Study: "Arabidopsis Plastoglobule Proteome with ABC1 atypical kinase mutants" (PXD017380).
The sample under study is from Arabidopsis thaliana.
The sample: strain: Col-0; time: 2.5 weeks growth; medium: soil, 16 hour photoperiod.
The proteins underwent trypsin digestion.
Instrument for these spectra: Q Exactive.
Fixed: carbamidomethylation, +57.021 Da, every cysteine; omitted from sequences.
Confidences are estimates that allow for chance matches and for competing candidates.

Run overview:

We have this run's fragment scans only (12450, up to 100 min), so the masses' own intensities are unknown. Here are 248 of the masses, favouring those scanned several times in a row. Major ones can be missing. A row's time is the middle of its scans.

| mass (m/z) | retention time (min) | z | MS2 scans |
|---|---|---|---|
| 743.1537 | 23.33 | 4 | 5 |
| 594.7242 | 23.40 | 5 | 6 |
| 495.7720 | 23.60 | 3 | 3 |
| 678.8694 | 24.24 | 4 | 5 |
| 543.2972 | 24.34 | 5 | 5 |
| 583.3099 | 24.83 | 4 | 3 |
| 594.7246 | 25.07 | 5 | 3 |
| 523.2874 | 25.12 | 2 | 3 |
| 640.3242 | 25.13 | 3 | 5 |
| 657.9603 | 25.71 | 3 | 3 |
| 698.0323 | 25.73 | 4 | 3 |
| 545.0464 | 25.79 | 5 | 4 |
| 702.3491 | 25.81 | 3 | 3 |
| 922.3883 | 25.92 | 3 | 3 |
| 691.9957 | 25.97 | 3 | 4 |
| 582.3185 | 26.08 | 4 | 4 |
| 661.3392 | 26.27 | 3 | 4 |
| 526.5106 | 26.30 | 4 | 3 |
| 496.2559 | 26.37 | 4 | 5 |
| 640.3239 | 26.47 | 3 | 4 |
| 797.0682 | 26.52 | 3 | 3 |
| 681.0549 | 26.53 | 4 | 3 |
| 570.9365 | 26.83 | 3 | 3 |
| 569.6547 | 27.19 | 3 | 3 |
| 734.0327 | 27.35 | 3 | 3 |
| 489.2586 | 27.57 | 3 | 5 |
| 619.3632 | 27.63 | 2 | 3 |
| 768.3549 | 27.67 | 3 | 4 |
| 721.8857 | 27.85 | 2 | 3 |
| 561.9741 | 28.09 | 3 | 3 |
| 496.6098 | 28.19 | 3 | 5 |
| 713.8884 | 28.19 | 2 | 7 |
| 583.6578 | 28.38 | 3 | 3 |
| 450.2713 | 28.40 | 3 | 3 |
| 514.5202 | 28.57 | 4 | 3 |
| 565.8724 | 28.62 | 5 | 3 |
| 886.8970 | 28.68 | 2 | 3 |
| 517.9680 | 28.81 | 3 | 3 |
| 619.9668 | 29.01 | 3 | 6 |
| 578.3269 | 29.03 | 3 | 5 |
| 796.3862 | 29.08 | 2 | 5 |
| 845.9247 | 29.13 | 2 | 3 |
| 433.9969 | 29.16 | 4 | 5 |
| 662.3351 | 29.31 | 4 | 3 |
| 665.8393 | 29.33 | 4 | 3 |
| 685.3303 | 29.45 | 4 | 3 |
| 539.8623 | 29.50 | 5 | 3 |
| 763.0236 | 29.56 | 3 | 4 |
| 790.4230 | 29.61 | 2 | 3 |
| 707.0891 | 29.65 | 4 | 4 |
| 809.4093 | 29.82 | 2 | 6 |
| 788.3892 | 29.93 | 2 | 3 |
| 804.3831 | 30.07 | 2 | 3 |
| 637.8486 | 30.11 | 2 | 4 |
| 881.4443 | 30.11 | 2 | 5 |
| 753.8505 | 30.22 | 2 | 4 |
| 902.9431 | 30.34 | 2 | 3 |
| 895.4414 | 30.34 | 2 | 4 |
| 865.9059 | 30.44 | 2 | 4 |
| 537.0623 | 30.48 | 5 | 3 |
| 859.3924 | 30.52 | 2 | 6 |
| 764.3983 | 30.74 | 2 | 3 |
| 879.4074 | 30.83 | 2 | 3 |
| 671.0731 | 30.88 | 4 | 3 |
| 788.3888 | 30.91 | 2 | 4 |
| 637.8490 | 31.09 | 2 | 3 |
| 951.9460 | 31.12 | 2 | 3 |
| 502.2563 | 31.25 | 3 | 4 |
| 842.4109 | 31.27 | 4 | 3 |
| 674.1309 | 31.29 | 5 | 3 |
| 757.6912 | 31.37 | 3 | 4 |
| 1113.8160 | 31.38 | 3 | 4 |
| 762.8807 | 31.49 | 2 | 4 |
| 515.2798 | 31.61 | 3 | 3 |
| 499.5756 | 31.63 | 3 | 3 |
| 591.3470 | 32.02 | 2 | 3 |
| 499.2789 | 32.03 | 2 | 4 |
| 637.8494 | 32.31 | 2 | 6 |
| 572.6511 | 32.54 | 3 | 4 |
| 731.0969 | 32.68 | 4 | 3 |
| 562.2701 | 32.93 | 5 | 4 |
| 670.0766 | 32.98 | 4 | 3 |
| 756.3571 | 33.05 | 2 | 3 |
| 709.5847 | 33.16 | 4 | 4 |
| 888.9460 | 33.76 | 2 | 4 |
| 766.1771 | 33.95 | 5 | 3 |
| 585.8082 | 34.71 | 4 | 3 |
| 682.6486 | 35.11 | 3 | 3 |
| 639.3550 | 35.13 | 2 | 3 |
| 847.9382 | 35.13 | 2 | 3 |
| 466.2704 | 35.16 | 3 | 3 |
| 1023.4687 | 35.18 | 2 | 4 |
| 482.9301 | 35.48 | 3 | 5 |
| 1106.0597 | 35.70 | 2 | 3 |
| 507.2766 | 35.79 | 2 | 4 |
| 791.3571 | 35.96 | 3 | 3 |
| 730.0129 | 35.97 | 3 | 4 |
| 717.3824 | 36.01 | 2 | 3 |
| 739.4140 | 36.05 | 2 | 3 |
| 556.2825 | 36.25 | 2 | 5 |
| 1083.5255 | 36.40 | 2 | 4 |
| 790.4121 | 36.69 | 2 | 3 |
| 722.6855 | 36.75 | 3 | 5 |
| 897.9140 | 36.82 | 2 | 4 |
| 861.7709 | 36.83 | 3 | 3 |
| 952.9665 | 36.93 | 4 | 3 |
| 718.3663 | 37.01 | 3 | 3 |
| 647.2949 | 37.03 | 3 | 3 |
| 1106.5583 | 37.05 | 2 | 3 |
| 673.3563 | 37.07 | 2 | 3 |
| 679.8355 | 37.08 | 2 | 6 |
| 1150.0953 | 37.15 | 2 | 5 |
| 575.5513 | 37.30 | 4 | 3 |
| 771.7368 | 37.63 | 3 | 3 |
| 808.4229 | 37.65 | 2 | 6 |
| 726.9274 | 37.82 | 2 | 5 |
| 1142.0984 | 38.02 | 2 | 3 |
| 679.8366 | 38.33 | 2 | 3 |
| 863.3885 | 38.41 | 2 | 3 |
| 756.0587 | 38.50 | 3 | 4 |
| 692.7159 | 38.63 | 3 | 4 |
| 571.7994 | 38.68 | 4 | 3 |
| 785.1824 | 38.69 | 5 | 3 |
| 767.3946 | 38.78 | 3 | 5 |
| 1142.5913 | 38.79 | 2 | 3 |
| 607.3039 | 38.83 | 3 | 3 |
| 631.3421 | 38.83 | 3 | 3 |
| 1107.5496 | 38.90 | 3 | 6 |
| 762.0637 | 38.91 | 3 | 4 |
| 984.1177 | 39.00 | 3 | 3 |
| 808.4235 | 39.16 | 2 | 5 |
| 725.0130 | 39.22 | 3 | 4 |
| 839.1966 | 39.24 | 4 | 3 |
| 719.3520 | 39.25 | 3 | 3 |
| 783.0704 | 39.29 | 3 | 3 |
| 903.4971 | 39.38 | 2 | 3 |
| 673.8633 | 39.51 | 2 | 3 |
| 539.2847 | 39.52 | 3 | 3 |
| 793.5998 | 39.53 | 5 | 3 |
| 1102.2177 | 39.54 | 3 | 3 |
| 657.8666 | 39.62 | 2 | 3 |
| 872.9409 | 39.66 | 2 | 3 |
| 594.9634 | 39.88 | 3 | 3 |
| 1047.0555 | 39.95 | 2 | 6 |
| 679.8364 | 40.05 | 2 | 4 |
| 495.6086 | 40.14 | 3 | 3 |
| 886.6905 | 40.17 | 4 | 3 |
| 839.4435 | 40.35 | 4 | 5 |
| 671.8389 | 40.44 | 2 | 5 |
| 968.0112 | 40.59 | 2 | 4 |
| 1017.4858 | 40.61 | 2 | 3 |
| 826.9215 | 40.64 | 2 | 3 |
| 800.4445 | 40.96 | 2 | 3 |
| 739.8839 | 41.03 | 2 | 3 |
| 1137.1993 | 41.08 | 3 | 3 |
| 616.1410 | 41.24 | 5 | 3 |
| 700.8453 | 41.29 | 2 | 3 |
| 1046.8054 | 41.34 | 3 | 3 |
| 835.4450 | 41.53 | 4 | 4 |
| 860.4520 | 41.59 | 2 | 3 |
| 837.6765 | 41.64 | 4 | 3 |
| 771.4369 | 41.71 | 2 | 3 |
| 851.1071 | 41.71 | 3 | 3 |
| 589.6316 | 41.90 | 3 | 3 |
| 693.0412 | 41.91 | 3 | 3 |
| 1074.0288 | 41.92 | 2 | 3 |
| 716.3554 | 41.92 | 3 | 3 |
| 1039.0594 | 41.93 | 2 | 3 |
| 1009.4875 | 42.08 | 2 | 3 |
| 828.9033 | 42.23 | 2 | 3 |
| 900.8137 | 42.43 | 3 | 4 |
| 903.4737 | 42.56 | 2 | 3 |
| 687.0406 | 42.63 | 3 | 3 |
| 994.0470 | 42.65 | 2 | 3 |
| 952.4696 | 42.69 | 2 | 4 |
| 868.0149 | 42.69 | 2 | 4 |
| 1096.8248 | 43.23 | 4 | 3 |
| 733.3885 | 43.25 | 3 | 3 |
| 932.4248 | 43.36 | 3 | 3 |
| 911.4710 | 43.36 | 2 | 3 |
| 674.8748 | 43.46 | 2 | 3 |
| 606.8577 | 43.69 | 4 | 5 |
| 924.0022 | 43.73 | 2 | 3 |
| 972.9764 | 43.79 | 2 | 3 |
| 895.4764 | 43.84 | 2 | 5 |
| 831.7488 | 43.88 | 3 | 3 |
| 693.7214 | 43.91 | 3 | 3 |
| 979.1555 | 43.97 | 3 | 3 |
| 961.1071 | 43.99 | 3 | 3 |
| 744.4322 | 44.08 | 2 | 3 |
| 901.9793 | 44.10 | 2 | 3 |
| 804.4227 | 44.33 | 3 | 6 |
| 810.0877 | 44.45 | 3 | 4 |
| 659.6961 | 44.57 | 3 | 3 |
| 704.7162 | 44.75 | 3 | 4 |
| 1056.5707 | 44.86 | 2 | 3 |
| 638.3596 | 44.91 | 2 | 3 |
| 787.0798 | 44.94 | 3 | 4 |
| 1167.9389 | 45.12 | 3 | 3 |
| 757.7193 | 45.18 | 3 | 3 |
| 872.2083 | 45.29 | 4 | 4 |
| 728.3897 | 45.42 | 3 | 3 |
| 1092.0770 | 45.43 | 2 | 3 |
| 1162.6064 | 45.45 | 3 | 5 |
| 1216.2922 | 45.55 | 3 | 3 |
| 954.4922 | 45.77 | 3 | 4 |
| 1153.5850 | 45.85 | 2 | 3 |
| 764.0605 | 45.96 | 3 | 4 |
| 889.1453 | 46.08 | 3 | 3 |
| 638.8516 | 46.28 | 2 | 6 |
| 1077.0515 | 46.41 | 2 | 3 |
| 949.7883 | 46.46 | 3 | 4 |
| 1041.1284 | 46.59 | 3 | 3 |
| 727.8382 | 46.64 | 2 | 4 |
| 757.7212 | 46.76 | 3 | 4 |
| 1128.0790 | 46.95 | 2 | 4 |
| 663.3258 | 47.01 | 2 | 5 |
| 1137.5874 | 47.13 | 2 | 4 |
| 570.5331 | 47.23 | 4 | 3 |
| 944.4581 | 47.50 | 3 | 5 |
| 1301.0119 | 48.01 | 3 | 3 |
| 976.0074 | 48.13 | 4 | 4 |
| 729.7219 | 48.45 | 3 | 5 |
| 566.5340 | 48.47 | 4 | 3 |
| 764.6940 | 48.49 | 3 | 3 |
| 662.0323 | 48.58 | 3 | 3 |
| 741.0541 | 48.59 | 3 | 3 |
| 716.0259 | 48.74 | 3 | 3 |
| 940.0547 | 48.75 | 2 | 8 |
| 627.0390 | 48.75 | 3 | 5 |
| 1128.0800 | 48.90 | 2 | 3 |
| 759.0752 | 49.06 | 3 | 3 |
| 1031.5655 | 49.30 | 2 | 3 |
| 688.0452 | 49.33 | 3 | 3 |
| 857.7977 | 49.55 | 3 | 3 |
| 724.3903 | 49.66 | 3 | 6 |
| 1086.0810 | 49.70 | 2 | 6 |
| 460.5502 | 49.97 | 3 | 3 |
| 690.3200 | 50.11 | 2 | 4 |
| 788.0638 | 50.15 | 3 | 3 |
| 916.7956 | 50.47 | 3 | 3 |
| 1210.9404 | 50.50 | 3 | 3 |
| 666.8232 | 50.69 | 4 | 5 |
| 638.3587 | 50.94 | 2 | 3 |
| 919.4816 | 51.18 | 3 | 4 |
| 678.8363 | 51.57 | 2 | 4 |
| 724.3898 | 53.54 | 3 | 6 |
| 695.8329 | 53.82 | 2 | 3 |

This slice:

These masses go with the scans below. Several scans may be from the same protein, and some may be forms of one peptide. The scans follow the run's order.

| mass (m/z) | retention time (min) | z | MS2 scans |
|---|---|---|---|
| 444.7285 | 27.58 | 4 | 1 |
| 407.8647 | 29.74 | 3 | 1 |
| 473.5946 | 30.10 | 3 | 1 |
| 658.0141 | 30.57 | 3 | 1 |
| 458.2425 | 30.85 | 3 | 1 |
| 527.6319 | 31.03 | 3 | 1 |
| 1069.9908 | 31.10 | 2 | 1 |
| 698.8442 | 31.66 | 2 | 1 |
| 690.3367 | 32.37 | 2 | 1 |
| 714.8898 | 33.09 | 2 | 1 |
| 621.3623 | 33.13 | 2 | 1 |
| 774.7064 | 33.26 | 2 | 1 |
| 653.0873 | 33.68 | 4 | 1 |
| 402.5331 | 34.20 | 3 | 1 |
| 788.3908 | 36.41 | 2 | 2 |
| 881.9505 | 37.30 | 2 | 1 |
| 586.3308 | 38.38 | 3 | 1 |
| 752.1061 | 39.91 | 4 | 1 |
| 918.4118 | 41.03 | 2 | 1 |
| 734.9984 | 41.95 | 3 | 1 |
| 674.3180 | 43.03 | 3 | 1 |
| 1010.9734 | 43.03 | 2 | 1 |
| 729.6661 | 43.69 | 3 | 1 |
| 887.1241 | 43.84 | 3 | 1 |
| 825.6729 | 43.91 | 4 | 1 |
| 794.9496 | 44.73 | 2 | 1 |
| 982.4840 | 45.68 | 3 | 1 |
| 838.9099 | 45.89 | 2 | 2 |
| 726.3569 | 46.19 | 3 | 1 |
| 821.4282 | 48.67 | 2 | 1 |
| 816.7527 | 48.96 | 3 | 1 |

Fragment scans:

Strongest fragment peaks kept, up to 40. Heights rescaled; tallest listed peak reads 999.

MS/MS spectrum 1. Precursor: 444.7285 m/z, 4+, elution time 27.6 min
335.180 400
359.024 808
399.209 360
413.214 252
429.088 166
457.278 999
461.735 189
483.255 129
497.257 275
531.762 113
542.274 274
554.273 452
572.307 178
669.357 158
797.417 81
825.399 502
Interpretation: KFEHPWPANPDPNVK
How sure: 0.99
Alternative assignments: -
Labelled peaks:
335.180 400 y6++
359.024 808 unassigned
399.209 360 unassigned
413.214 252 unassigned
429.088 166 unassigned
457.278 999 y4
461.735 189 b7++
483.255 129 unassigned
497.257 275 b8++
531.762 113 unassigned
542.274 274 b4
554.273 452 b9++
572.307 178 y5
669.357 158 y6
797.417 81 a6
825.399 502 b6

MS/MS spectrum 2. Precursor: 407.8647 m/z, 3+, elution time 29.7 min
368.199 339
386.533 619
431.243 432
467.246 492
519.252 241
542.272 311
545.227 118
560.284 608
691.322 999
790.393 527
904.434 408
Interpretation: GM[+15.9949]LNVMEHFK
How sure: 0.99
Alternative assignments: -
Labelled peaks:
368.199 339 unassigned
386.533 619 precursor-CH4SO+++
431.243 432 y3
467.246 492 unassigned
519.252 241 unassigned
542.272 311 y4-H2O
545.227 118 unassigned
560.284 608 y4
691.322 999 y5
790.393 527 y6
904.434 408 y7

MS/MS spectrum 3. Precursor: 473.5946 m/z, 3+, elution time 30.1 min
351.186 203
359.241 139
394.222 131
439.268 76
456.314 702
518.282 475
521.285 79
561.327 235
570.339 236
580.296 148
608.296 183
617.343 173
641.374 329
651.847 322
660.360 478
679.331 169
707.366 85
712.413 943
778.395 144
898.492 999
Interpretation: VAVNHWAANPLAR
How sure: 0.99
Alternative assignments: -
Labelled peaks:
351.186 203 unassigned
359.241 139 y3
394.222 131 unassigned
439.268 76 y4-NH3
456.314 702 unassigned
518.282 475 y9++
521.285 79 b5
561.327 235 unassigned
570.339 236 y5
580.296 148 unassigned
608.296 183 unassigned
617.343 173 unassigned
641.374 329 y6
651.847 322 y12-NH3++
660.360 478 y12++
679.331 169 unassigned
707.366 85 b6
712.413 943 y7
778.395 144 unassigned
898.492 999 y8

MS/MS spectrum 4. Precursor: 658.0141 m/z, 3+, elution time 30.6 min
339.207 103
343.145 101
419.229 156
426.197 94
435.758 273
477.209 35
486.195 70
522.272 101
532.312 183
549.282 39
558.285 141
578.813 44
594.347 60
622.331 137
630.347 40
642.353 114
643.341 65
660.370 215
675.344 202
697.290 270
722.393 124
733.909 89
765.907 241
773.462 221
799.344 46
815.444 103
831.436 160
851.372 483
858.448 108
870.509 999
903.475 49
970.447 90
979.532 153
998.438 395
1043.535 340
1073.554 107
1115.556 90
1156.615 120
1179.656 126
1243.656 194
Interpretation: AAAEVSSLSLGQSLHGM[+15.9949]AVK
How sure: 0.90
Alternative assignments: -
Labelled peaks:
339.207 103 unassigned
343.145 101 unassigned
419.229 156 unassigned
426.197 94 unassigned
435.758 273 unassigned
477.209 35 unassigned
486.195 70 unassigned
522.272 101 y10++
532.312 183 unassigned
549.282 39 unassigned
558.285 141 unassigned
578.813 44 y11++
594.347 60 unassigned
622.331 137 y12++
630.347 40 unassigned
642.353 114 unassigned
643.341 65 unassigned
660.370 215 unassigned
675.344 202 unassigned
697.290 270 unassigned
722.393 124 y14++
733.909 89 y15-CH4SO++
765.907 241 y15++
773.462 221 unassigned
799.344 46 unassigned
815.444 103 y16++
831.436 160 unassigned
851.372 483 unassigned
858.448 108 y8
870.509 999 unassigned
903.475 49 unassigned
970.447 90 unassigned
979.532 153 y10-CH4SO
998.438 395 unassigned
1043.535 340 y10
1073.554 107 unassigned
1115.556 90 unassigned
1156.615 120 y11
1179.656 126 y12-CH4SO
1243.656 194 y12

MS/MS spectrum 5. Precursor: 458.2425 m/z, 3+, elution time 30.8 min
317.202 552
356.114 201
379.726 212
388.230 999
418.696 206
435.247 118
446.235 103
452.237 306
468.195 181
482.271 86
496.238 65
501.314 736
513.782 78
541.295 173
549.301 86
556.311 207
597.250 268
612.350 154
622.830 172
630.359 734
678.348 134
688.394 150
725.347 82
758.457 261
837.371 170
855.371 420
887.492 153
Interpretation: QDELEKELAAAR
How sure: 0.99
Alternative assignments: -
Labelled peaks:
317.202 552 unassigned
356.114 201 b3-NH3
379.726 212 y7++
388.230 999 y4
418.696 206 unassigned
435.247 118 y8-H2O++
446.235 103 unassigned
452.237 306 precursor-H2O+++
468.195 181 unassigned
482.271 86 unassigned
496.238 65 unassigned
501.314 736 y5
513.782 78 unassigned
541.295 173 unassigned
549.301 86 unassigned
556.311 207 y10-H2O++
597.250 268 b5-H2O
612.350 154 y6-H2O
622.830 172 y11++
630.359 734 y6
678.348 134 unassigned
688.394 150 unassigned
725.347 82 b6-H2O
758.457 261 y7
837.371 170 unassigned
855.371 420 b7-NH3
887.492 153 y8

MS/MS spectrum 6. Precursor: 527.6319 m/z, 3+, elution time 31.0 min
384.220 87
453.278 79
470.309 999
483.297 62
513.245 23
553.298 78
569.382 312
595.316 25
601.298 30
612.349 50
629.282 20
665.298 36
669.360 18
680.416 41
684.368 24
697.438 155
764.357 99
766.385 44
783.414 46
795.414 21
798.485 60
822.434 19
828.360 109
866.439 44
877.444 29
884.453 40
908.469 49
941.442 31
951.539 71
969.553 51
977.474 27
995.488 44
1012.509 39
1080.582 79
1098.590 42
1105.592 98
Interpretation: LGNVVEGNTQVPVVR
How sure: 0.99
Alternative assignments: -
Labelled peaks:
384.220 87 b4
453.278 79 y4-NH3
470.309 999 y4
483.297 62 b5
513.245 23 unassigned
553.298 78 unassigned
569.382 312 y5
595.316 25 b6-NH3
601.298 30 unassigned
612.349 50 unassigned
629.282 20 unassigned
665.298 36 unassigned
669.360 18 b7
680.416 41 y6-NH3
684.368 24 unassigned
697.438 155 y6
764.357 99 unassigned
766.385 44 b8-NH3
783.414 46 b8
795.414 21 unassigned
798.485 60 y7
822.434 19 unassigned
828.360 109 unassigned
866.439 44 b9-H2O
877.444 29 unassigned
884.453 40 b9
908.469 49 unassigned
941.442 31 unassigned
951.539 71 y9-H2O
969.553 51 y9
977.474 27 unassigned
995.488 44 b10-NH3
1012.509 39 b10
1080.582 79 y10-H2O
1098.590 42 y10
1105.592 98 unassigned

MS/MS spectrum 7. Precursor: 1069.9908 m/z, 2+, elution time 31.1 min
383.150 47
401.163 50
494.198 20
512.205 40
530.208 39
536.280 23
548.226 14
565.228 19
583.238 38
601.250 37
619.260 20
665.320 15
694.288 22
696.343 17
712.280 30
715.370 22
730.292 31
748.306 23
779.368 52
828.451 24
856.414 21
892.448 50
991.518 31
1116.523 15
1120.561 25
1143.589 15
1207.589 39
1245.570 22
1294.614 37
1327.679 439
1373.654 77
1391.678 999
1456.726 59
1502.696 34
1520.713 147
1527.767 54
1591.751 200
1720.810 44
Interpretation: ETSTEAEPSSEVLNEM[+15.9949]IEK
How sure: 0.99
Alternative assignments: -
Labelled peaks:
383.150 47 unassigned
401.163 50 b4-H2O
494.198 20 unassigned
512.205 40 unassigned
530.208 39 b5-H2O
536.280 23 y4
548.226 14 b5
565.228 19 unassigned
583.238 38 unassigned
601.250 37 b6-H2O
619.260 20 b6
665.320 15 y5
694.288 22 unassigned
696.343 17 y12++
712.280 30 unassigned
715.370 22 y6-CH4SO
730.292 31 b7-H2O
748.306 23 b7
779.368 52 y6
828.451 24 y7-CH4SO
856.414 21 unassigned
892.448 50 y7
991.518 31 y8
1116.523 15 unassigned
1120.561 25 y9
1143.589 15 y10-CH4SO
1207.589 39 y10
1245.570 22 unassigned
1294.614 37 y11
1327.679 439 y12-CH4SO
1373.654 77 y12-H2O
1391.678 999 y12
1456.726 59 y13-CH4SO
1502.696 34 y13-H2O
1520.713 147 y13
1527.767 54 y14-CH4SO
1591.751 200 y14
1720.810 44 y15

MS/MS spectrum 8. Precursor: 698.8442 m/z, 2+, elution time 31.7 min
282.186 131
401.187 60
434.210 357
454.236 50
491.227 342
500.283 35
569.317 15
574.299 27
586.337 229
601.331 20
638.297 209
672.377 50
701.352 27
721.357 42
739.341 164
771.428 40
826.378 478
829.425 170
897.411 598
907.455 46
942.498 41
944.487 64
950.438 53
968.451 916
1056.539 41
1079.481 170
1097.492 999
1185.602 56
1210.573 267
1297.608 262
Interpretation: not identified

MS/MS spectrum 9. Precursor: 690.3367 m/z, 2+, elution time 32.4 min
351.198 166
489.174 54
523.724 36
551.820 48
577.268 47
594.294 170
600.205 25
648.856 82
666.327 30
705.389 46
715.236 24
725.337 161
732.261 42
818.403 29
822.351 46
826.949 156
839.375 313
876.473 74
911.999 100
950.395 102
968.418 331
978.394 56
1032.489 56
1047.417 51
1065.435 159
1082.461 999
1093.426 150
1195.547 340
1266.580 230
Interpretation: IAINENMNEFGK
How sure: 0.99
Alternative assignments: -
Labelled peaks:
351.198 166 unassigned
489.174 54 unassigned
523.724 36 unassigned
551.820 48 unassigned
577.268 47 y5-NH3
594.294 170 y5
600.205 25 unassigned
648.856 82 unassigned
666.327 30 unassigned
705.389 46 unassigned
715.236 24 unassigned
725.337 161 y6
732.261 42 unassigned
818.403 29 unassigned
822.351 46 y7-NH3
826.949 156 unassigned
839.375 313 y7
876.473 74 unassigned
911.999 100 unassigned
950.395 102 unassigned
968.418 331 y8
978.394 56 unassigned
1032.489 56 unassigned
1047.417 51 unassigned
1065.435 159 y9-NH3
1082.461 999 y9
1093.426 150 unassigned
1195.547 340 y10
1266.580 230 y11

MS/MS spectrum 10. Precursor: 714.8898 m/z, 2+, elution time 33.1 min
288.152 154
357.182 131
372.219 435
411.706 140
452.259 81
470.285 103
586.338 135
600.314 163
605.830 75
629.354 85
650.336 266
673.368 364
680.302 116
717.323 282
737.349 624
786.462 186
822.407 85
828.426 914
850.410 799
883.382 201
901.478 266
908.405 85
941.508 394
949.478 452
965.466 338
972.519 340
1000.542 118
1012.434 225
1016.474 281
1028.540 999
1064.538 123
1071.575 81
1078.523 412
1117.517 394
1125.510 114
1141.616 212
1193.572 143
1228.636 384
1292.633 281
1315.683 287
Interpretation: ISSLSILDNNPQK
How sure: 0.99
Alternative assignments: -
Labelled peaks:
288.152 154 b3
357.182 131 unassigned
372.219 435 y3
411.706 140 unassigned
452.259 81 unassigned
470.285 103 unassigned
586.338 135 unassigned
600.314 163 y5
605.830 75 y11-H2O++
629.354 85 unassigned
650.336 266 unassigned
673.368 364 unassigned
680.302 116 unassigned
717.323 282 unassigned
737.349 624 unassigned
786.462 186 unassigned
822.407 85 unassigned
828.426 914 y7
850.410 799 unassigned
883.382 201 unassigned
901.478 266 unassigned
908.405 85 unassigned
941.508 394 y8
949.478 452 unassigned
965.466 338 unassigned
972.519 340 unassigned
1000.542 118 unassigned
1012.434 225 unassigned
1016.474 281 unassigned
1028.540 999 y9
1064.538 123 unassigned
1071.575 81 unassigned
1078.523 412 unassigned
1117.517 394 unassigned
1125.510 114 unassigned
1141.616 212 y10
1193.572 143 unassigned
1228.636 384 y11
1292.633 281 unassigned
1315.683 287 y12

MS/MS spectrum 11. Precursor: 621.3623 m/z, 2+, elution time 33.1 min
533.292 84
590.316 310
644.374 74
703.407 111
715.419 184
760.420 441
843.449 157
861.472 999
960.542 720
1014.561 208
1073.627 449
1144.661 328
Interpretation: PAIVTGIGTIDGK
How sure: 0.99
Alternative assignments: -
Labelled peaks:
533.292 84 y5
590.316 310 y6
644.374 74 unassigned
703.407 111 y7
715.419 184 unassigned
760.420 441 y8
843.449 157 y9-H2O
861.472 999 y9
960.542 720 y10
1014.561 208 unassigned
1073.627 449 y11
1144.661 328 y12

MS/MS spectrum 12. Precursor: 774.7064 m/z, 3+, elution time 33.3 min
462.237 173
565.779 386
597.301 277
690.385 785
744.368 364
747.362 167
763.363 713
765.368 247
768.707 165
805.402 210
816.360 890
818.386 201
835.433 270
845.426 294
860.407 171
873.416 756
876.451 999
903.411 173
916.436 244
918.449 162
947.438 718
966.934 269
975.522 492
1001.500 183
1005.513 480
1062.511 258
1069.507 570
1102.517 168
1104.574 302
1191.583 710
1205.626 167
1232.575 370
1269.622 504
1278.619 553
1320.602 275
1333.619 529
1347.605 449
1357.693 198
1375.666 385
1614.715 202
Interpretation: AKETSTEAEPSSEVLNEMIEK
How sure: 0.99
Alternative assignments: -
Labelled peaks:
462.237 173 unassigned
565.779 386 unassigned
597.301 277 unassigned
690.385 785 unassigned
744.368 364 unassigned
747.362 167 b7
763.363 713 y6
765.368 247 unassigned
768.707 165 precursor-H2O+++
805.402 210 unassigned
816.360 890 unassigned
818.386 201 b8
835.433 270 unassigned
845.426 294 unassigned
860.407 171 unassigned
873.416 756 unassigned
876.451 999 y7
903.411 173 y16++
916.436 244 unassigned
918.449 162 unassigned
947.438 718 b9
966.934 269 unassigned
975.522 492 y8
1001.500 183 unassigned
1005.513 480 unassigned
1062.511 258 unassigned
1069.507 570 unassigned
1102.517 168 unassigned
1104.574 302 y9
1191.583 710 y10
1205.626 167 unassigned
1232.575 370 unassigned
1269.622 504 unassigned
1278.619 553 y11
1320.602 275 unassigned
1333.619 529 unassigned
1347.605 449 b13
1357.693 198 y12-H2O
1375.666 385 y12
1614.715 202 unassigned

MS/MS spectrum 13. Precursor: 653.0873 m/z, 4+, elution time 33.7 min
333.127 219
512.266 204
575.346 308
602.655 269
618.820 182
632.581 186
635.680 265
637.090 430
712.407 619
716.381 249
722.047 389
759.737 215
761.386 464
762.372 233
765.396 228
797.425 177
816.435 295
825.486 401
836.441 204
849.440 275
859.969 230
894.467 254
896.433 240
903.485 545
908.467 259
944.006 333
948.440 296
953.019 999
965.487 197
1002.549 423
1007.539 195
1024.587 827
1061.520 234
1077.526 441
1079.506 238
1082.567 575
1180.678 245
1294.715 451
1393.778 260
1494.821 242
Interpretation: M[+15.9949]ANLCVVSSHTVNGVAQLHSDILK
How sure: 0.99
Alternative assignments: -
Labelled peaks:
333.127 219 b3
512.266 204 unassigned
575.346 308 y5
602.655 269 y17+++
618.820 182 unassigned
632.581 186 unassigned
635.680 265 y18+++
637.090 430 precursor-CH4SO++++
712.407 619 y6
716.381 249 unassigned
722.047 389 y20+++
759.737 215 y21+++
761.386 464 unassigned
762.372 233 unassigned
765.396 228 unassigned
797.425 177 unassigned
816.435 295 y15++
825.486 401 y7
836.441 204 unassigned
849.440 275 unassigned
859.969 230 y16++
894.467 254 y17-H2O++
896.433 240 unassigned
903.485 545 y17++
908.467 259 unassigned
944.006 333 y18-H2O++
948.440 296 unassigned
953.019 999 y18++
965.487 197 unassigned
1002.549 423 y19++
1007.539 195 y9-NH3
1024.587 827 y9
1061.520 234 b20++
1077.526 441 unassigned
1079.506 238 unassigned
1082.567 575 y20++
1180.678 245 y11
1294.715 451 y12
1393.778 260 y13
1494.821 242 y14

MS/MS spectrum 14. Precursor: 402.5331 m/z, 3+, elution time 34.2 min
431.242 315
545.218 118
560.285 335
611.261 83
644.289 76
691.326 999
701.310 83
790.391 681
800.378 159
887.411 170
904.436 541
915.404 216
Relative to scan 2, this peptide measures about 15.99 Da lighter. Recurring here: scan 2's y3, y4, y5, y6 and y7.
Interpretation: GMLNVMEHFK
How sure: 0.99
Alternative assignments: -
Labelled peaks:
431.242 315 y3
545.218 118 int MEHF
560.285 335 y4
611.261 83 unassigned
644.289 76 unassigned
691.326 999 y5
701.310 83 unassigned
790.391 681 y6
800.378 159 unassigned
887.411 170 y7-NH3
904.436 541 y7
915.404 216 unassigned

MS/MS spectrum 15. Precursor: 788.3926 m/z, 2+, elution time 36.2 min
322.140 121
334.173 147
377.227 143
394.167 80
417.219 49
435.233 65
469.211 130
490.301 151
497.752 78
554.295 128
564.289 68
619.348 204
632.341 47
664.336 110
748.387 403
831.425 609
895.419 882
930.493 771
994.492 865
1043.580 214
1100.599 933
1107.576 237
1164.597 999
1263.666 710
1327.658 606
Interpretation: FTYGLVM[+15.9949]EEITTR
How sure: 0.99
Alternative assignments: -
Labelled peaks:
322.140 121 int TYG
334.173 147 unassigned
377.227 143 unassigned
394.167 80 unassigned
417.219 49 int GLVM[+15.9949]
435.233 65 unassigned
469.211 130 b4
490.301 151 y4
497.752 78 y8++
554.295 128 y9++
564.289 68 b5-H2O
619.348 204 y5
632.341 47 unassigned
664.336 110 y11++
748.387 403 y6
831.425 609 y7-CH4SO
895.419 882 y7
930.493 771 y8-CH4SO
994.492 865 y8
1043.580 214 y9-CH4SO
1100.599 933 y10-CH4SO
1107.576 237 y9
1164.597 999 y10
1263.666 710 y11-CH4SO
1327.658 606 y11

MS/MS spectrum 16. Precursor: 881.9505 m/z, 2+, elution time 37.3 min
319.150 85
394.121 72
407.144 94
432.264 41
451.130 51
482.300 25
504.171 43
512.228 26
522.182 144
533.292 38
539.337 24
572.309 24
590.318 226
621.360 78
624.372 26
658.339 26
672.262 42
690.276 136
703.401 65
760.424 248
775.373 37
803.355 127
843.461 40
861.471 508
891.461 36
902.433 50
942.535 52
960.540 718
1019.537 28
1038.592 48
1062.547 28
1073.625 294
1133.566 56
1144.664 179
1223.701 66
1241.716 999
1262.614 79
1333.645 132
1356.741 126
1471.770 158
Compared with scan 11, this peptide measures about 521.18 Da heavier. Recurring here: that scan's y5, y6, y7, y8, y9, y10, y11 and y12.
Interpretation: AGYDDPAIVTGIGTIDGK
How sure: 0.99
Alternative assignments: -
Labelled peaks:
319.150 85 unassigned
394.121 72 unassigned
407.144 94 unassigned
432.264 41 unassigned
451.130 51 unassigned
482.300 25 int PAIVT
504.171 43 b5-H2O
512.228 26 unassigned
522.182 144 b5
533.292 38 y5
539.337 24 unassigned
572.309 24 y6-H2O
590.318 226 y6
621.360 78 y13++
624.372 26 unassigned
658.339 26 unassigned
672.262 42 b7-H2O
690.276 136 b7
703.401 65 y7
760.424 248 y8
775.373 37 unassigned
803.355 127 b8
843.461 40 y9-H2O
861.471 508 y9
891.461 36 unassigned
902.433 50 b9
942.535 52 y10-H2O
960.540 718 y10
1019.537 28 unassigned
1038.592 48 unassigned
1062.547 28 unassigned
1073.625 294 y11
1133.566 56 unassigned
1144.664 179 y12
1223.701 66 y13-H2O
1241.716 999 y13
1262.614 79 unassigned
1333.645 132 unassigned
1356.741 126 y14
1471.770 158 y15
Probably mixed in: VSAGLAENQSLSEAWAK (2+, m/z 880.95): 891.46 -> y8, 1133.57 -> y10, 1262.61 -> y11, 1333.65 -> y12

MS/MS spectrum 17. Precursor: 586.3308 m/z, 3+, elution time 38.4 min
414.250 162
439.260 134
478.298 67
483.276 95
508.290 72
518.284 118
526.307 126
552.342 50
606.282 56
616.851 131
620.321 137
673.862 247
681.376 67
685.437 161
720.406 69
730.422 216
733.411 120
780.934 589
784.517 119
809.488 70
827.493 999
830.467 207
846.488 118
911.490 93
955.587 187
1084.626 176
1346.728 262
Interpretation: PVTLDFEKPLVELEK
How sure: 0.99
Alternative assignments: -
Labelled peaks:
414.250 162 y7++
439.260 134 int PLVE
478.298 67 y8++
483.276 95 unassigned
508.290 72 unassigned
518.284 118 y4
526.307 126 unassigned
552.342 50 int PLVEL
606.282 56 unassigned
616.851 131 unassigned
620.321 137 unassigned
673.862 247 y11++
681.376 67 unassigned
685.437 161 unassigned
720.406 69 unassigned
730.422 216 unassigned
733.411 120 unassigned
780.934 589 y13++
784.517 119 unassigned
809.488 70 y7-H2O
827.493 999 y7
830.467 207 y14++
846.488 118 unassigned
911.490 93 unassigned
955.587 187 y8
1084.626 176 y9
1346.728 262 y11

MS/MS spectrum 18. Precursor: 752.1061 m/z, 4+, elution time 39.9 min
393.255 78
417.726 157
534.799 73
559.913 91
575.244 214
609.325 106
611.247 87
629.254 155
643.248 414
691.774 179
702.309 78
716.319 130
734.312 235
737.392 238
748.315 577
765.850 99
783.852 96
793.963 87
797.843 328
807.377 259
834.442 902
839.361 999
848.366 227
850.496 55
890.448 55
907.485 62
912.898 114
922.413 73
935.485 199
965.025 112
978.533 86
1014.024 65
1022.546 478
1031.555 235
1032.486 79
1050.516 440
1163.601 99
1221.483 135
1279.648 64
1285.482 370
Interpretation: M[+15.9949]M[+15.9949]YYADHHGFPIVTFIDTPGAYADLK
How sure: 0.90
Alternative assignments: -
Labelled peaks:
393.255 78 unassigned
417.726 157 y8++
534.799 73 unassigned
559.913 91 unassigned
575.244 214 unassigned
609.325 106 y5
611.247 87 unassigned
629.254 155 unassigned
643.248 414 b10++
691.774 179 b11++
702.309 78 unassigned
716.319 130 unassigned
734.312 235 unassigned
737.392 238 y7
748.315 577 b12++
765.850 99 unassigned
783.852 96 unassigned
793.963 87 unassigned
797.843 328 b13++
807.377 259 unassigned
834.442 902 y8
839.361 999 b14-H2O++
848.366 227 b14++
850.496 55 unassigned
890.448 55 unassigned
907.485 62 unassigned
912.898 114 b15-H2O++
922.413 73 unassigned
935.485 199 y9
965.025 112 unassigned
978.533 86 unassigned
1014.024 65 unassigned
1022.546 478 y19-H2O++
1031.555 235 y19++
1032.486 79 y10-H2O
1050.516 440 y10
1163.601 99 y11
1221.483 135 b10-CH4SO
1279.648 64 unassigned
1285.482 370 b10

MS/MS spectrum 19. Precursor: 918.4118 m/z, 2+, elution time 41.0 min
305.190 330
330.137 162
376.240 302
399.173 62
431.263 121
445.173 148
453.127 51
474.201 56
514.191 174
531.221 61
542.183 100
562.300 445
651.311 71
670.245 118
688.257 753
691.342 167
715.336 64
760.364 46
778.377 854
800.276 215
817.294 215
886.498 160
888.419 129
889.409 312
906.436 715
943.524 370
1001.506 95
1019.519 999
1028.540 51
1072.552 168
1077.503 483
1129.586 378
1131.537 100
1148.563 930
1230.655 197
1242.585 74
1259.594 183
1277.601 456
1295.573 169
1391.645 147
Interpretation: [-17.0265]-QFADNEELQSEWASAK
How sure: 0.99
Alternative assignments: -
Labelled peaks:
305.190 330 unassigned
330.137 162 unassigned
376.240 302 unassigned
399.173 62 unassigned
431.263 121 unassigned
445.173 148 b4
453.127 51 unassigned
474.201 56 int SEWA
514.191 174 unassigned
531.221 61 int QSEW
542.183 100 b5-NH3
562.300 445 y5
651.311 71 unassigned
670.245 118 b6-H2O
688.257 753 b6
691.342 167 y6
715.336 64 unassigned
760.364 46 y7-H2O
778.377 854 y7
800.276 215 b7-NH3
817.294 215 b7
886.498 160 unassigned
888.419 129 y8-H2O
889.409 312 y8-NH3
906.436 715 y8
943.524 370 unassigned
1001.506 95 y9-H2O
1019.519 999 y9
1028.540 51 unassigned
1072.552 168 unassigned
1077.503 483 unassigned
1129.586 378 unassigned
1131.537 100 y10-NH3
1148.563 930 y10
1230.655 197 unassigned
1242.585 74 unassigned
1259.594 183 y11-H2O
1277.601 456 y11
1295.573 169 unassigned
1391.645 147 y12

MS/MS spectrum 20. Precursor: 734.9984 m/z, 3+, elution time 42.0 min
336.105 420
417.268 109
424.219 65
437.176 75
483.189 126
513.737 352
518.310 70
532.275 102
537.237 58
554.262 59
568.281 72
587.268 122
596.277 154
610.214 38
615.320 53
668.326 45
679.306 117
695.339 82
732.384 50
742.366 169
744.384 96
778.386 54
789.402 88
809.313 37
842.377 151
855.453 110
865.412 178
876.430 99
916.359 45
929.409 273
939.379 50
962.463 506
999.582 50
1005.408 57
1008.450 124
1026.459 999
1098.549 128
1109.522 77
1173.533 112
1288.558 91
Interpretation: GDYFLVGYDFPSYM[+15.9949]DAQAK
How sure: 0.99
Alternative assignments: -
Labelled peaks:
336.105 420 unassigned
417.268 109 unassigned
424.219 65 unassigned
437.176 75 unassigned
483.189 126 b4
513.737 352 y9++
518.310 70 unassigned
532.275 102 y5
537.237 58 unassigned
554.262 59 unassigned
568.281 72 a5
587.268 122 y10++
596.277 154 b5
610.214 38 unassigned
615.320 53 unassigned
668.326 45 unassigned
679.306 117 y6
695.339 82 b6
732.384 50 unassigned
742.366 169 unassigned
744.384 96 unassigned
778.386 54 unassigned
789.402 88 unassigned
809.313 37 unassigned
842.377 151 y7
855.453 110 unassigned
865.412 178 y8-CH4SO
876.430 99 unassigned
916.359 45 unassigned
929.409 273 y8
939.379 50 unassigned
962.463 506 y9-CH4SO
999.582 50 unassigned
1005.408 57 unassigned
1008.450 124 y9-H2O
1026.459 999 y9
1098.549 128 unassigned
1109.522 77 unassigned
1173.533 112 y10
1288.558 91 y11

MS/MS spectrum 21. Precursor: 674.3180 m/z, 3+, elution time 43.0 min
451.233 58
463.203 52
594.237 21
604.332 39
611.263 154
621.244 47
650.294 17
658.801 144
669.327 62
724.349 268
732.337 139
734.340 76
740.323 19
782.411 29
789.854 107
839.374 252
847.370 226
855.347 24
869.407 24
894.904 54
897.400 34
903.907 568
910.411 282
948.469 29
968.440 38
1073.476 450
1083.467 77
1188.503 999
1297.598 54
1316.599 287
Interpretation: TIIDDFKDYADLCFER
How sure: 0.99
Alternative assignments: -
Labelled peaks:
451.233 58 y3
463.203 52 unassigned
594.237 21 y4-NH3
604.332 39 unassigned
611.263 154 y4
621.244 47 unassigned
650.294 17 y10-NH3++
658.801 144 y10++
669.327 62 unassigned
724.349 268 y5
732.337 139 y11++
734.340 76 unassigned
740.323 19 unassigned
782.411 29 unassigned
789.854 107 y12++
839.374 252 y6
847.370 226 y13++
855.347 24 unassigned
869.407 24 unassigned
894.904 54 y14-H2O++
897.400 34 unassigned
903.907 568 y14++
910.411 282 y7
948.469 29 b8
968.440 38 unassigned
1073.476 450 y8
1083.467 77 unassigned
1188.503 999 y9
1297.598 54 b11
1316.599 287 y10

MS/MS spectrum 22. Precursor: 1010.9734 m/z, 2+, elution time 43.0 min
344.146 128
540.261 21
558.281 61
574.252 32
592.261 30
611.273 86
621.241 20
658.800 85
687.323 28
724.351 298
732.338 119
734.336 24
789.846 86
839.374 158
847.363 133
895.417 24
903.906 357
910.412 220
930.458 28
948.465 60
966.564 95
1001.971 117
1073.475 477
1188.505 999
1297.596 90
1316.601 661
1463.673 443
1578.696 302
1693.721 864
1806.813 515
The same neutral mass as scan 21, at another charge and at about the same time. The peaks in common include scan 21's y8, y9, y10, y10++, y11++, y12++, y13++ and y14++.
Interpretation: TIIDDFKDYADLCFER
How sure: 0.99
Alternative assignments: -
Labelled peaks:
344.146 128 int IDD
540.261 21 b5-H2O
558.281 61 b5
574.252 32 unassigned
592.261 30 unassigned
611.273 86 unassigned
621.241 20 unassigned
658.800 85 y10++
687.323 28 unassigned
724.351 298 y5
732.338 119 y11++
734.336 24 unassigned
789.846 86 y12++
839.374 158 y6
847.363 133 y13++
895.417 24 unassigned
903.906 357 y14++
910.412 220 y7
930.458 28 b8-H2O
948.465 60 b8
966.564 95 unassigned
1001.971 117 precursor-H2O++
1073.475 477 y8
1188.505 999 y9
1297.596 90 b11
1316.601 661 y10
1463.673 443 y11
1578.696 302 y12
1693.721 864 y13
1806.813 515 y14

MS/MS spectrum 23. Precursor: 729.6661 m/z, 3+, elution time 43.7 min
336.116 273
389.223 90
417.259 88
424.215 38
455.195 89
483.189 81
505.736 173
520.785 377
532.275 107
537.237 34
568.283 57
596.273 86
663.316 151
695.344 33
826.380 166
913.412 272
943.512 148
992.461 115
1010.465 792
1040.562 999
Compared with scan 20, this peptide measures about 16.00 Da lighter. Recurring here: scan 20's b4, b5, b6 and y5. Shifted by that mass, divided by the ion's charge: scan 20's y6 to 663.32, y7 to 826.38, y8 to 913.41, y9 to 1010.47, y9++ to 505.74.
Interpretation: GDYFLVGYDFPSYMDAQAK
How sure: 0.99
Alternative assignments: -
Labelled peaks:
336.116 273 unassigned
389.223 90 unassigned
417.259 88 unassigned
424.215 38 unassigned
455.195 89 a4
483.189 81 b4
505.736 173 y9++
520.785 377 unassigned
532.275 107 y5
537.237 34 unassigned
568.283 57 a5
596.273 86 b5
663.316 151 y6
695.344 33 b6
826.380 166 y7
913.412 272 y8
943.512 148 unassigned
992.461 115 y9-H2O
1010.465 792 y9
1040.562 999 unassigned

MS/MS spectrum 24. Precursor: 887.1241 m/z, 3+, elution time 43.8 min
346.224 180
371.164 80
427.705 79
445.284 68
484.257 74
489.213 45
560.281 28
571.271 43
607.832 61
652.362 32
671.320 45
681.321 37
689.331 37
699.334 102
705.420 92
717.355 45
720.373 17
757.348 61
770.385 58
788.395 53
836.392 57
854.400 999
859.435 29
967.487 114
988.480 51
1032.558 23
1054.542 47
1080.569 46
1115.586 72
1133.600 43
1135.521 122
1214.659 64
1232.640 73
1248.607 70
Interpretation: VVFVPNYNVTVAEM[+15.9949]LIPGSELSQH
How sure: 0.90
Alternative assignments: -
Labelled peaks:
346.224 180 unassigned
371.164 80 y3
427.705 79 y8++
445.284 68 b4
484.257 74 y4
489.213 45 int PNYN
560.281 28 unassigned
571.271 43 int PGSELS
607.832 61 unassigned
652.362 32 unassigned
671.320 45 unassigned
681.321 37 unassigned
689.331 37 int PNYNVT
699.334 102 unassigned
705.420 92 unassigned
717.355 45 unassigned
720.373 17 unassigned
757.348 61 y7
770.385 58 unassigned
788.395 53 unassigned
836.392 57 y8-H2O
854.400 999 y8
859.435 29 unassigned
967.487 114 y9
988.480 51 unassigned
1032.558 23 b9
1054.542 47 unassigned
1080.569 46 y10
1115.586 72 b10-H2O
1133.600 43 b10
1135.521 122 unassigned
1214.659 64 b11-H2O
1232.640 73 unassigned
1248.607 70 unassigned

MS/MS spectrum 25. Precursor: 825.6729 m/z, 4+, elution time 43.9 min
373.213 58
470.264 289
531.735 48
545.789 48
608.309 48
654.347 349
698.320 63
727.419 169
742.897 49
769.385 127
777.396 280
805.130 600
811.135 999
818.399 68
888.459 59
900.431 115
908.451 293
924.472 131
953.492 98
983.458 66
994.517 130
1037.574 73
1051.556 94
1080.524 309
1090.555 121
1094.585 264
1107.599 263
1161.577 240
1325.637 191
Interpretation: LLKGSYDFLGLNYYVTQYAHALDPSPPEK
How sure: 0.90
Alternative assignments: -
Labelled peaks:
373.213 58 y3
470.264 289 y4
531.735 48 unassigned
545.789 48 y10++
608.309 48 unassigned
654.347 349 y6
698.320 63 unassigned
727.419 169 unassigned
742.897 49 b13++
769.385 127 y7
777.396 280 y14++
805.130 600 unassigned
811.135 999 unassigned
818.399 68 y15-NH3++
888.459 59 unassigned
900.431 115 unassigned
908.451 293 y16++
924.472 131 b8
953.492 98 y9
983.458 66 unassigned
994.517 130 unassigned
1037.574 73 b9
1051.556 94 unassigned
1080.524 309 unassigned
1090.555 121 y10
1094.585 264 b10
1107.599 263 unassigned
1161.577 240 y11
1325.637 191 unassigned

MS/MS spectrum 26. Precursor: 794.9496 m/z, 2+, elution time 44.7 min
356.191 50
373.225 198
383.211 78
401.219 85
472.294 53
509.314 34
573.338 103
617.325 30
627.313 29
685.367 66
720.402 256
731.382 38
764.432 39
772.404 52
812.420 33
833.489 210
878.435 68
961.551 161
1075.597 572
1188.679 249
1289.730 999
Interpretation: WITINQLFTVPTR
How sure: 0.99
Alternative assignments: -
Labelled peaks:
356.191 50 y3-NH3
373.225 198 y3
383.211 78 b3-H2O
401.219 85 b3
472.294 53 y4
509.314 34 unassigned
573.338 103 y5
617.325 30 unassigned
627.313 29 unassigned
685.367 66 unassigned
720.402 256 y6
731.382 38 unassigned
764.432 39 unassigned
772.404 52 unassigned
812.420 33 unassigned
833.489 210 y7
878.435 68 unassigned
961.551 161 y8
1075.597 572 y9
1188.679 249 y10
1289.730 999 y11

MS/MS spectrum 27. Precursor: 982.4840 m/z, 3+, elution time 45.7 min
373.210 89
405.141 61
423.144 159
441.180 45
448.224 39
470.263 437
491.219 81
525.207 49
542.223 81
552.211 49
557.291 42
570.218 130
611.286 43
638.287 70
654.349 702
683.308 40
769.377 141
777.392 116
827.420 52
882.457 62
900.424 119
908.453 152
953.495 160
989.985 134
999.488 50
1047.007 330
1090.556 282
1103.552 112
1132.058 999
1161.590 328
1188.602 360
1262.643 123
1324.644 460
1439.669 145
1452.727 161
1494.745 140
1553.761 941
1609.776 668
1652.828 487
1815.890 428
Compared with scan 25, the neutral mass is about 354.23 Da lighter. Recurring here: that scan's y4, y6, y7, y9, y10, y11, y14++ and y16++.
Interpretation: GSYDFLGLNYYVTQYAHALDPSPPEK
How sure: 0.90
Alternative assignments: -
Labelled peaks:
373.210 89 y3
405.141 61 b4-H2O
423.144 159 unassigned
441.180 45 int NYY
448.224 39 int GLNY
470.263 437 y4
491.219 81 unassigned
525.207 49 unassigned
542.223 81 a5
552.211 49 b5-H2O
557.291 42 y5
570.218 130 b5
611.286 43 unassigned
638.287 70 unassigned
654.349 702 y6
683.308 40 b6
769.377 141 y7
777.392 116 y14++
827.420 52 unassigned
882.457 62 y8
900.424 119 unassigned
908.453 152 y16++
953.495 160 y9
989.985 134 y17++
999.488 50 unassigned
1047.007 330 y18++
1090.556 282 y10
1103.552 112 y19++
1132.058 999 y20++
1161.590 328 y11
1188.602 360 y21++
1262.643 123 unassigned
1324.644 460 y12
1439.669 145 unassigned
1452.727 161 y13
1494.745 140 unassigned
1553.761 941 y14
1609.776 668 unassigned
1652.828 487 y15
1815.890 428 y16

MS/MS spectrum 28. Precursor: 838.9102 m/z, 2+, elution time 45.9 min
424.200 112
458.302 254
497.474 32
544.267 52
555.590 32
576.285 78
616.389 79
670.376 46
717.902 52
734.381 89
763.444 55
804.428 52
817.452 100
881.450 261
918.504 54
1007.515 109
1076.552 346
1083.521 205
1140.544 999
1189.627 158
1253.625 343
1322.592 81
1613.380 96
Interpretation: EFFLGW[+15.9949]FM[+15.9949]EPLTK
How sure: 0.90
Alternative assignments: -
Labelled peaks:
424.200 112 unassigned
458.302 254 y4
497.474 32 unassigned
544.267 52 unassigned
555.590 32 unassigned
576.285 78 b5-H2O
616.389 79 unassigned
670.376 46 y6-CH4SO
717.902 52 unassigned
734.381 89 y6
763.444 55 unassigned
804.428 52 unassigned
817.452 100 y7-CH4SO
881.450 261 y7
918.504 54 unassigned
1007.515 109 unassigned
1076.552 346 y9-CH4SO
1083.521 205 y8
1140.544 999 y9
1189.627 158 y10-CH4SO
1253.625 343 y10
1322.592 81 unassigned
1613.380 96 unassigned

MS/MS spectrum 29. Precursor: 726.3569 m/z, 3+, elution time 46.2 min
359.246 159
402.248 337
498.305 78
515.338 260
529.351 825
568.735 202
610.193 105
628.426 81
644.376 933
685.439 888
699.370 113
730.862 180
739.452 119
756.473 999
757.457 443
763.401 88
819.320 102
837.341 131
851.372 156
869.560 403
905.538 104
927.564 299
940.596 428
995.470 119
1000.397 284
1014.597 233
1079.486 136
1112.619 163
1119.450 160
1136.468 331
Interpretation: GINEDGINYYSGLIDGLIAR with an aluminium ion in place of three protons (+23.958 Da) (unlocalised)
How sure: 0.40
Alternative assignments: -
Labelled peaks:
359.246 159 y3
402.248 337 unassigned
498.305 78 unassigned
515.338 260 unassigned
529.351 825 y5
568.735 202 unassigned
610.193 105 unassigned
628.426 81 unassigned
644.376 933 y6
685.439 888 unassigned
699.370 113 unassigned
730.862 180 unassigned
739.452 119 y7-H2O
756.473 999 unassigned
757.457 443 y7
763.401 88 unassigned
819.320 102 b8-H2O
837.341 131 b8
851.372 156 unassigned
869.560 403 unassigned
905.538 104 unassigned
927.564 299 y9
940.596 428 unassigned
995.470 119 y18-NH3++
1000.397 284 b9
1014.597 233 y10
1079.486 136 unassigned
1112.619 163 unassigned
1119.450 160 unassigned
1136.468 331 unassigned

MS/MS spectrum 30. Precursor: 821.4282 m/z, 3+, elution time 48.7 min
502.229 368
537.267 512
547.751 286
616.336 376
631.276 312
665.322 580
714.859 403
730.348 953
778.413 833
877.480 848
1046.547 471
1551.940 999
Interpretation: E[+14.0157]VVCEVVEGDITQLVIQFQDK
How sure: 0.25
Alternative assignments: EVVCE[+14.0157]VVEGDITQLVIQFQDK (0.10)
The peaks do not settle the modification site.
Labelled peaks, assuming the first:
502.229 368 b4
537.267 512 y4
547.751 286 unassigned
616.336 376 unassigned
631.276 312 b5
665.322 580 y5
714.859 403 unassigned
730.348 953 b6
778.413 833 y6
877.480 848 y7
1046.547 471 unassigned
1551.940 999 unassigned

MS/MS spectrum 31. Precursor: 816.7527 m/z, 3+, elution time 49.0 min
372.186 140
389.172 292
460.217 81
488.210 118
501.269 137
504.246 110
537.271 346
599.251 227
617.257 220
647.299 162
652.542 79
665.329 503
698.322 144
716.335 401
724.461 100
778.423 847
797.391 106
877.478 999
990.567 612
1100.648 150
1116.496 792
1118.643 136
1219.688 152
Interpretation: EVVCEVVEGDITQLVIQFQDK
How sure: 0.99
Alternative assignments: -
Labelled peaks:
372.186 140 y3-H2O
389.172 292 unassigned
460.217 81 unassigned
488.210 118 b4
501.269 137 unassigned
504.246 110 unassigned
537.271 346 y4
599.251 227 b5-H2O
617.257 220 b5
647.299 162 unassigned
652.542 79 unassigned
665.329 503 y5
698.322 144 b6-H2O
716.335 401 b6
724.461 100 unassigned
778.423 847 y6
797.391 106 b7-H2O
877.478 999 y7
990.567 612 y8
1100.648 150 unassigned
1116.496 792 b10
1118.643 136 y9
1219.688 152 y10

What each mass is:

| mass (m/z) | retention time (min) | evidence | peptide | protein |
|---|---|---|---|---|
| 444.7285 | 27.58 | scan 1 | KFEHPWPANPDPNVK | CAC3 |
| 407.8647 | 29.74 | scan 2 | GM[+15.9949]LNVMEHFK | TGG2 |
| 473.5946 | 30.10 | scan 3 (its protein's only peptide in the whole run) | VAVNHWAANPLAR | ANU10 (rests on one peptide) |
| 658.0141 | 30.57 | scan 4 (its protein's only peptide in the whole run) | AAAEVSSLSLGQSLHGM[+15.9949]AVK | PCMP-H33 (rests on one peptide) |
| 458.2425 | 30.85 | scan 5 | QDELEKELAAAR | CAC3 |
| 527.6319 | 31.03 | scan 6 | LGNVVEGNTQVPVVR | TOC75-3 |
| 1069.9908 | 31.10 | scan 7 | ETSTEAEPSSEVLNEM[+15.9949]IEK | CAC3 |
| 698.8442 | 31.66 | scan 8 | not assigned | - |
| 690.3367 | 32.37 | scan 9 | IAINENMNEFGK | CAC3 |
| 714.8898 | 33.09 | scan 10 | ISSLSILDNNPQK | PHS2 |
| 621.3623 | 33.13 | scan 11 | PAIVTGIGTIDGK | CAC3 |
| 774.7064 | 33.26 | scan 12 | AKETSTEAEPSSEVLNEMIEK | CAC3 |
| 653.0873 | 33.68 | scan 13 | M[+15.9949]ANLCVVSSHTVNGVAQLHSDILK | PHS2 |
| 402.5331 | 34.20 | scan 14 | GMLNVMEHFK | TGG2 |
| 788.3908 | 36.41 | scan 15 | FTYGLVM[+15.9949]EEITTR | TOC75-3 |
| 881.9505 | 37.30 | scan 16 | AGYDDPAIVTGIGTIDGK | CAC3 |
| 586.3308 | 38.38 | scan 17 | PVTLDFEKPLVELEK | CAC3 |
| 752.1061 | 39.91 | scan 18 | M[+15.9949]M[+15.9949]YYADHHGFPIVTFIDTPGAYADLK | CAC3 |
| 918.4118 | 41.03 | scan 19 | [-17.0265]-QFADNEELQSEWASAK | PHS2 |
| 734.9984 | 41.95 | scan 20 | GDYFLVGYDFPSYM[+15.9949]DAQAK | PHS2 |
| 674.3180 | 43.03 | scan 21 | TIIDDFKDYADLCFER | TGG2 |
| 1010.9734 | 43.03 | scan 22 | TIIDDFKDYADLCFER | TGG2 |
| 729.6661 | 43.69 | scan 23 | GDYFLVGYDFPSYMDAQAK | PHS2 |
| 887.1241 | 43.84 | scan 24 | VVFVPNYNVTVAEM[+15.9949]LIPGSELSQH | PHS2 |
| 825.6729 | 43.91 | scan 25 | LLKGSYDFLGLNYYVTQYAHALDPSPPEK | TGG2 |
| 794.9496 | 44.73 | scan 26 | WITINQLFTVPTR | TGG2 |
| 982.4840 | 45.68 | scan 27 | GSYDFLGLNYYVTQYAHALDPSPPEK | TGG2 |
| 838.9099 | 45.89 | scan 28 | EFFLGW[+15.9949]FM[+15.9949]EPLTK | TGG2 (or a close relative) |
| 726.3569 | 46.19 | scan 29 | GINEDGINYYSGLIDGLIAR with an aluminium ion in place of three protons (+23.958 Da); the site is not settled (only a guess) | TGG2, if the peptide is right |
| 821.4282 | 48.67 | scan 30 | E[+14.0157]VVCEVVEGDITQLVIQFQDK (only a guess) | TOC75-3, if the peptide is right |
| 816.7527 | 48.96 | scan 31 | EVVCEVVEGDITQLVIQFQDK | TOC75-3 |

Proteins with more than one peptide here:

- Scans 1, 5, 7, 9, 11, 12, 16, 17 and 18: 9 peptides of Acetyl-coenzyme A carboxylase carboxyl transferase subunit alpha, chloroplastic (CAC3, Q9LD43). These scans cover residues 62-76, 95-109, 183-200, 235-260, 377-388, 449-469 and 723-734 of its 769 residues.
- Scans 2, 14, 21, 22, 25, 26, 27 and 28: 6 peptides of Myrosinase 2 (TGG2, Q9C5C2). These scans cover residues 189-204, 212-224, 309-321, 346-374 and 409-418 of its 547 residues. 1 of the peptides could also come from a close relative. Scan 29 may belong here too.
- Scans 6, 15 and 31: 3 peptides of Protein TOC75-3, chloroplastic (TOC75-3, Q9STE8). These scans cover residues 356-391 and 579-591 of its 818 residues. Scan 30 may belong here too.
- Scans 10, 13, 19, 20, 23 and 24: 5 peptides of Alpha-glucan phosphorylase 2, cytosolic (PHS2, Q9SD76). These scans cover residues 427-439, 444-467, 527-542, 649-672 and 776-794 of its 841 residues.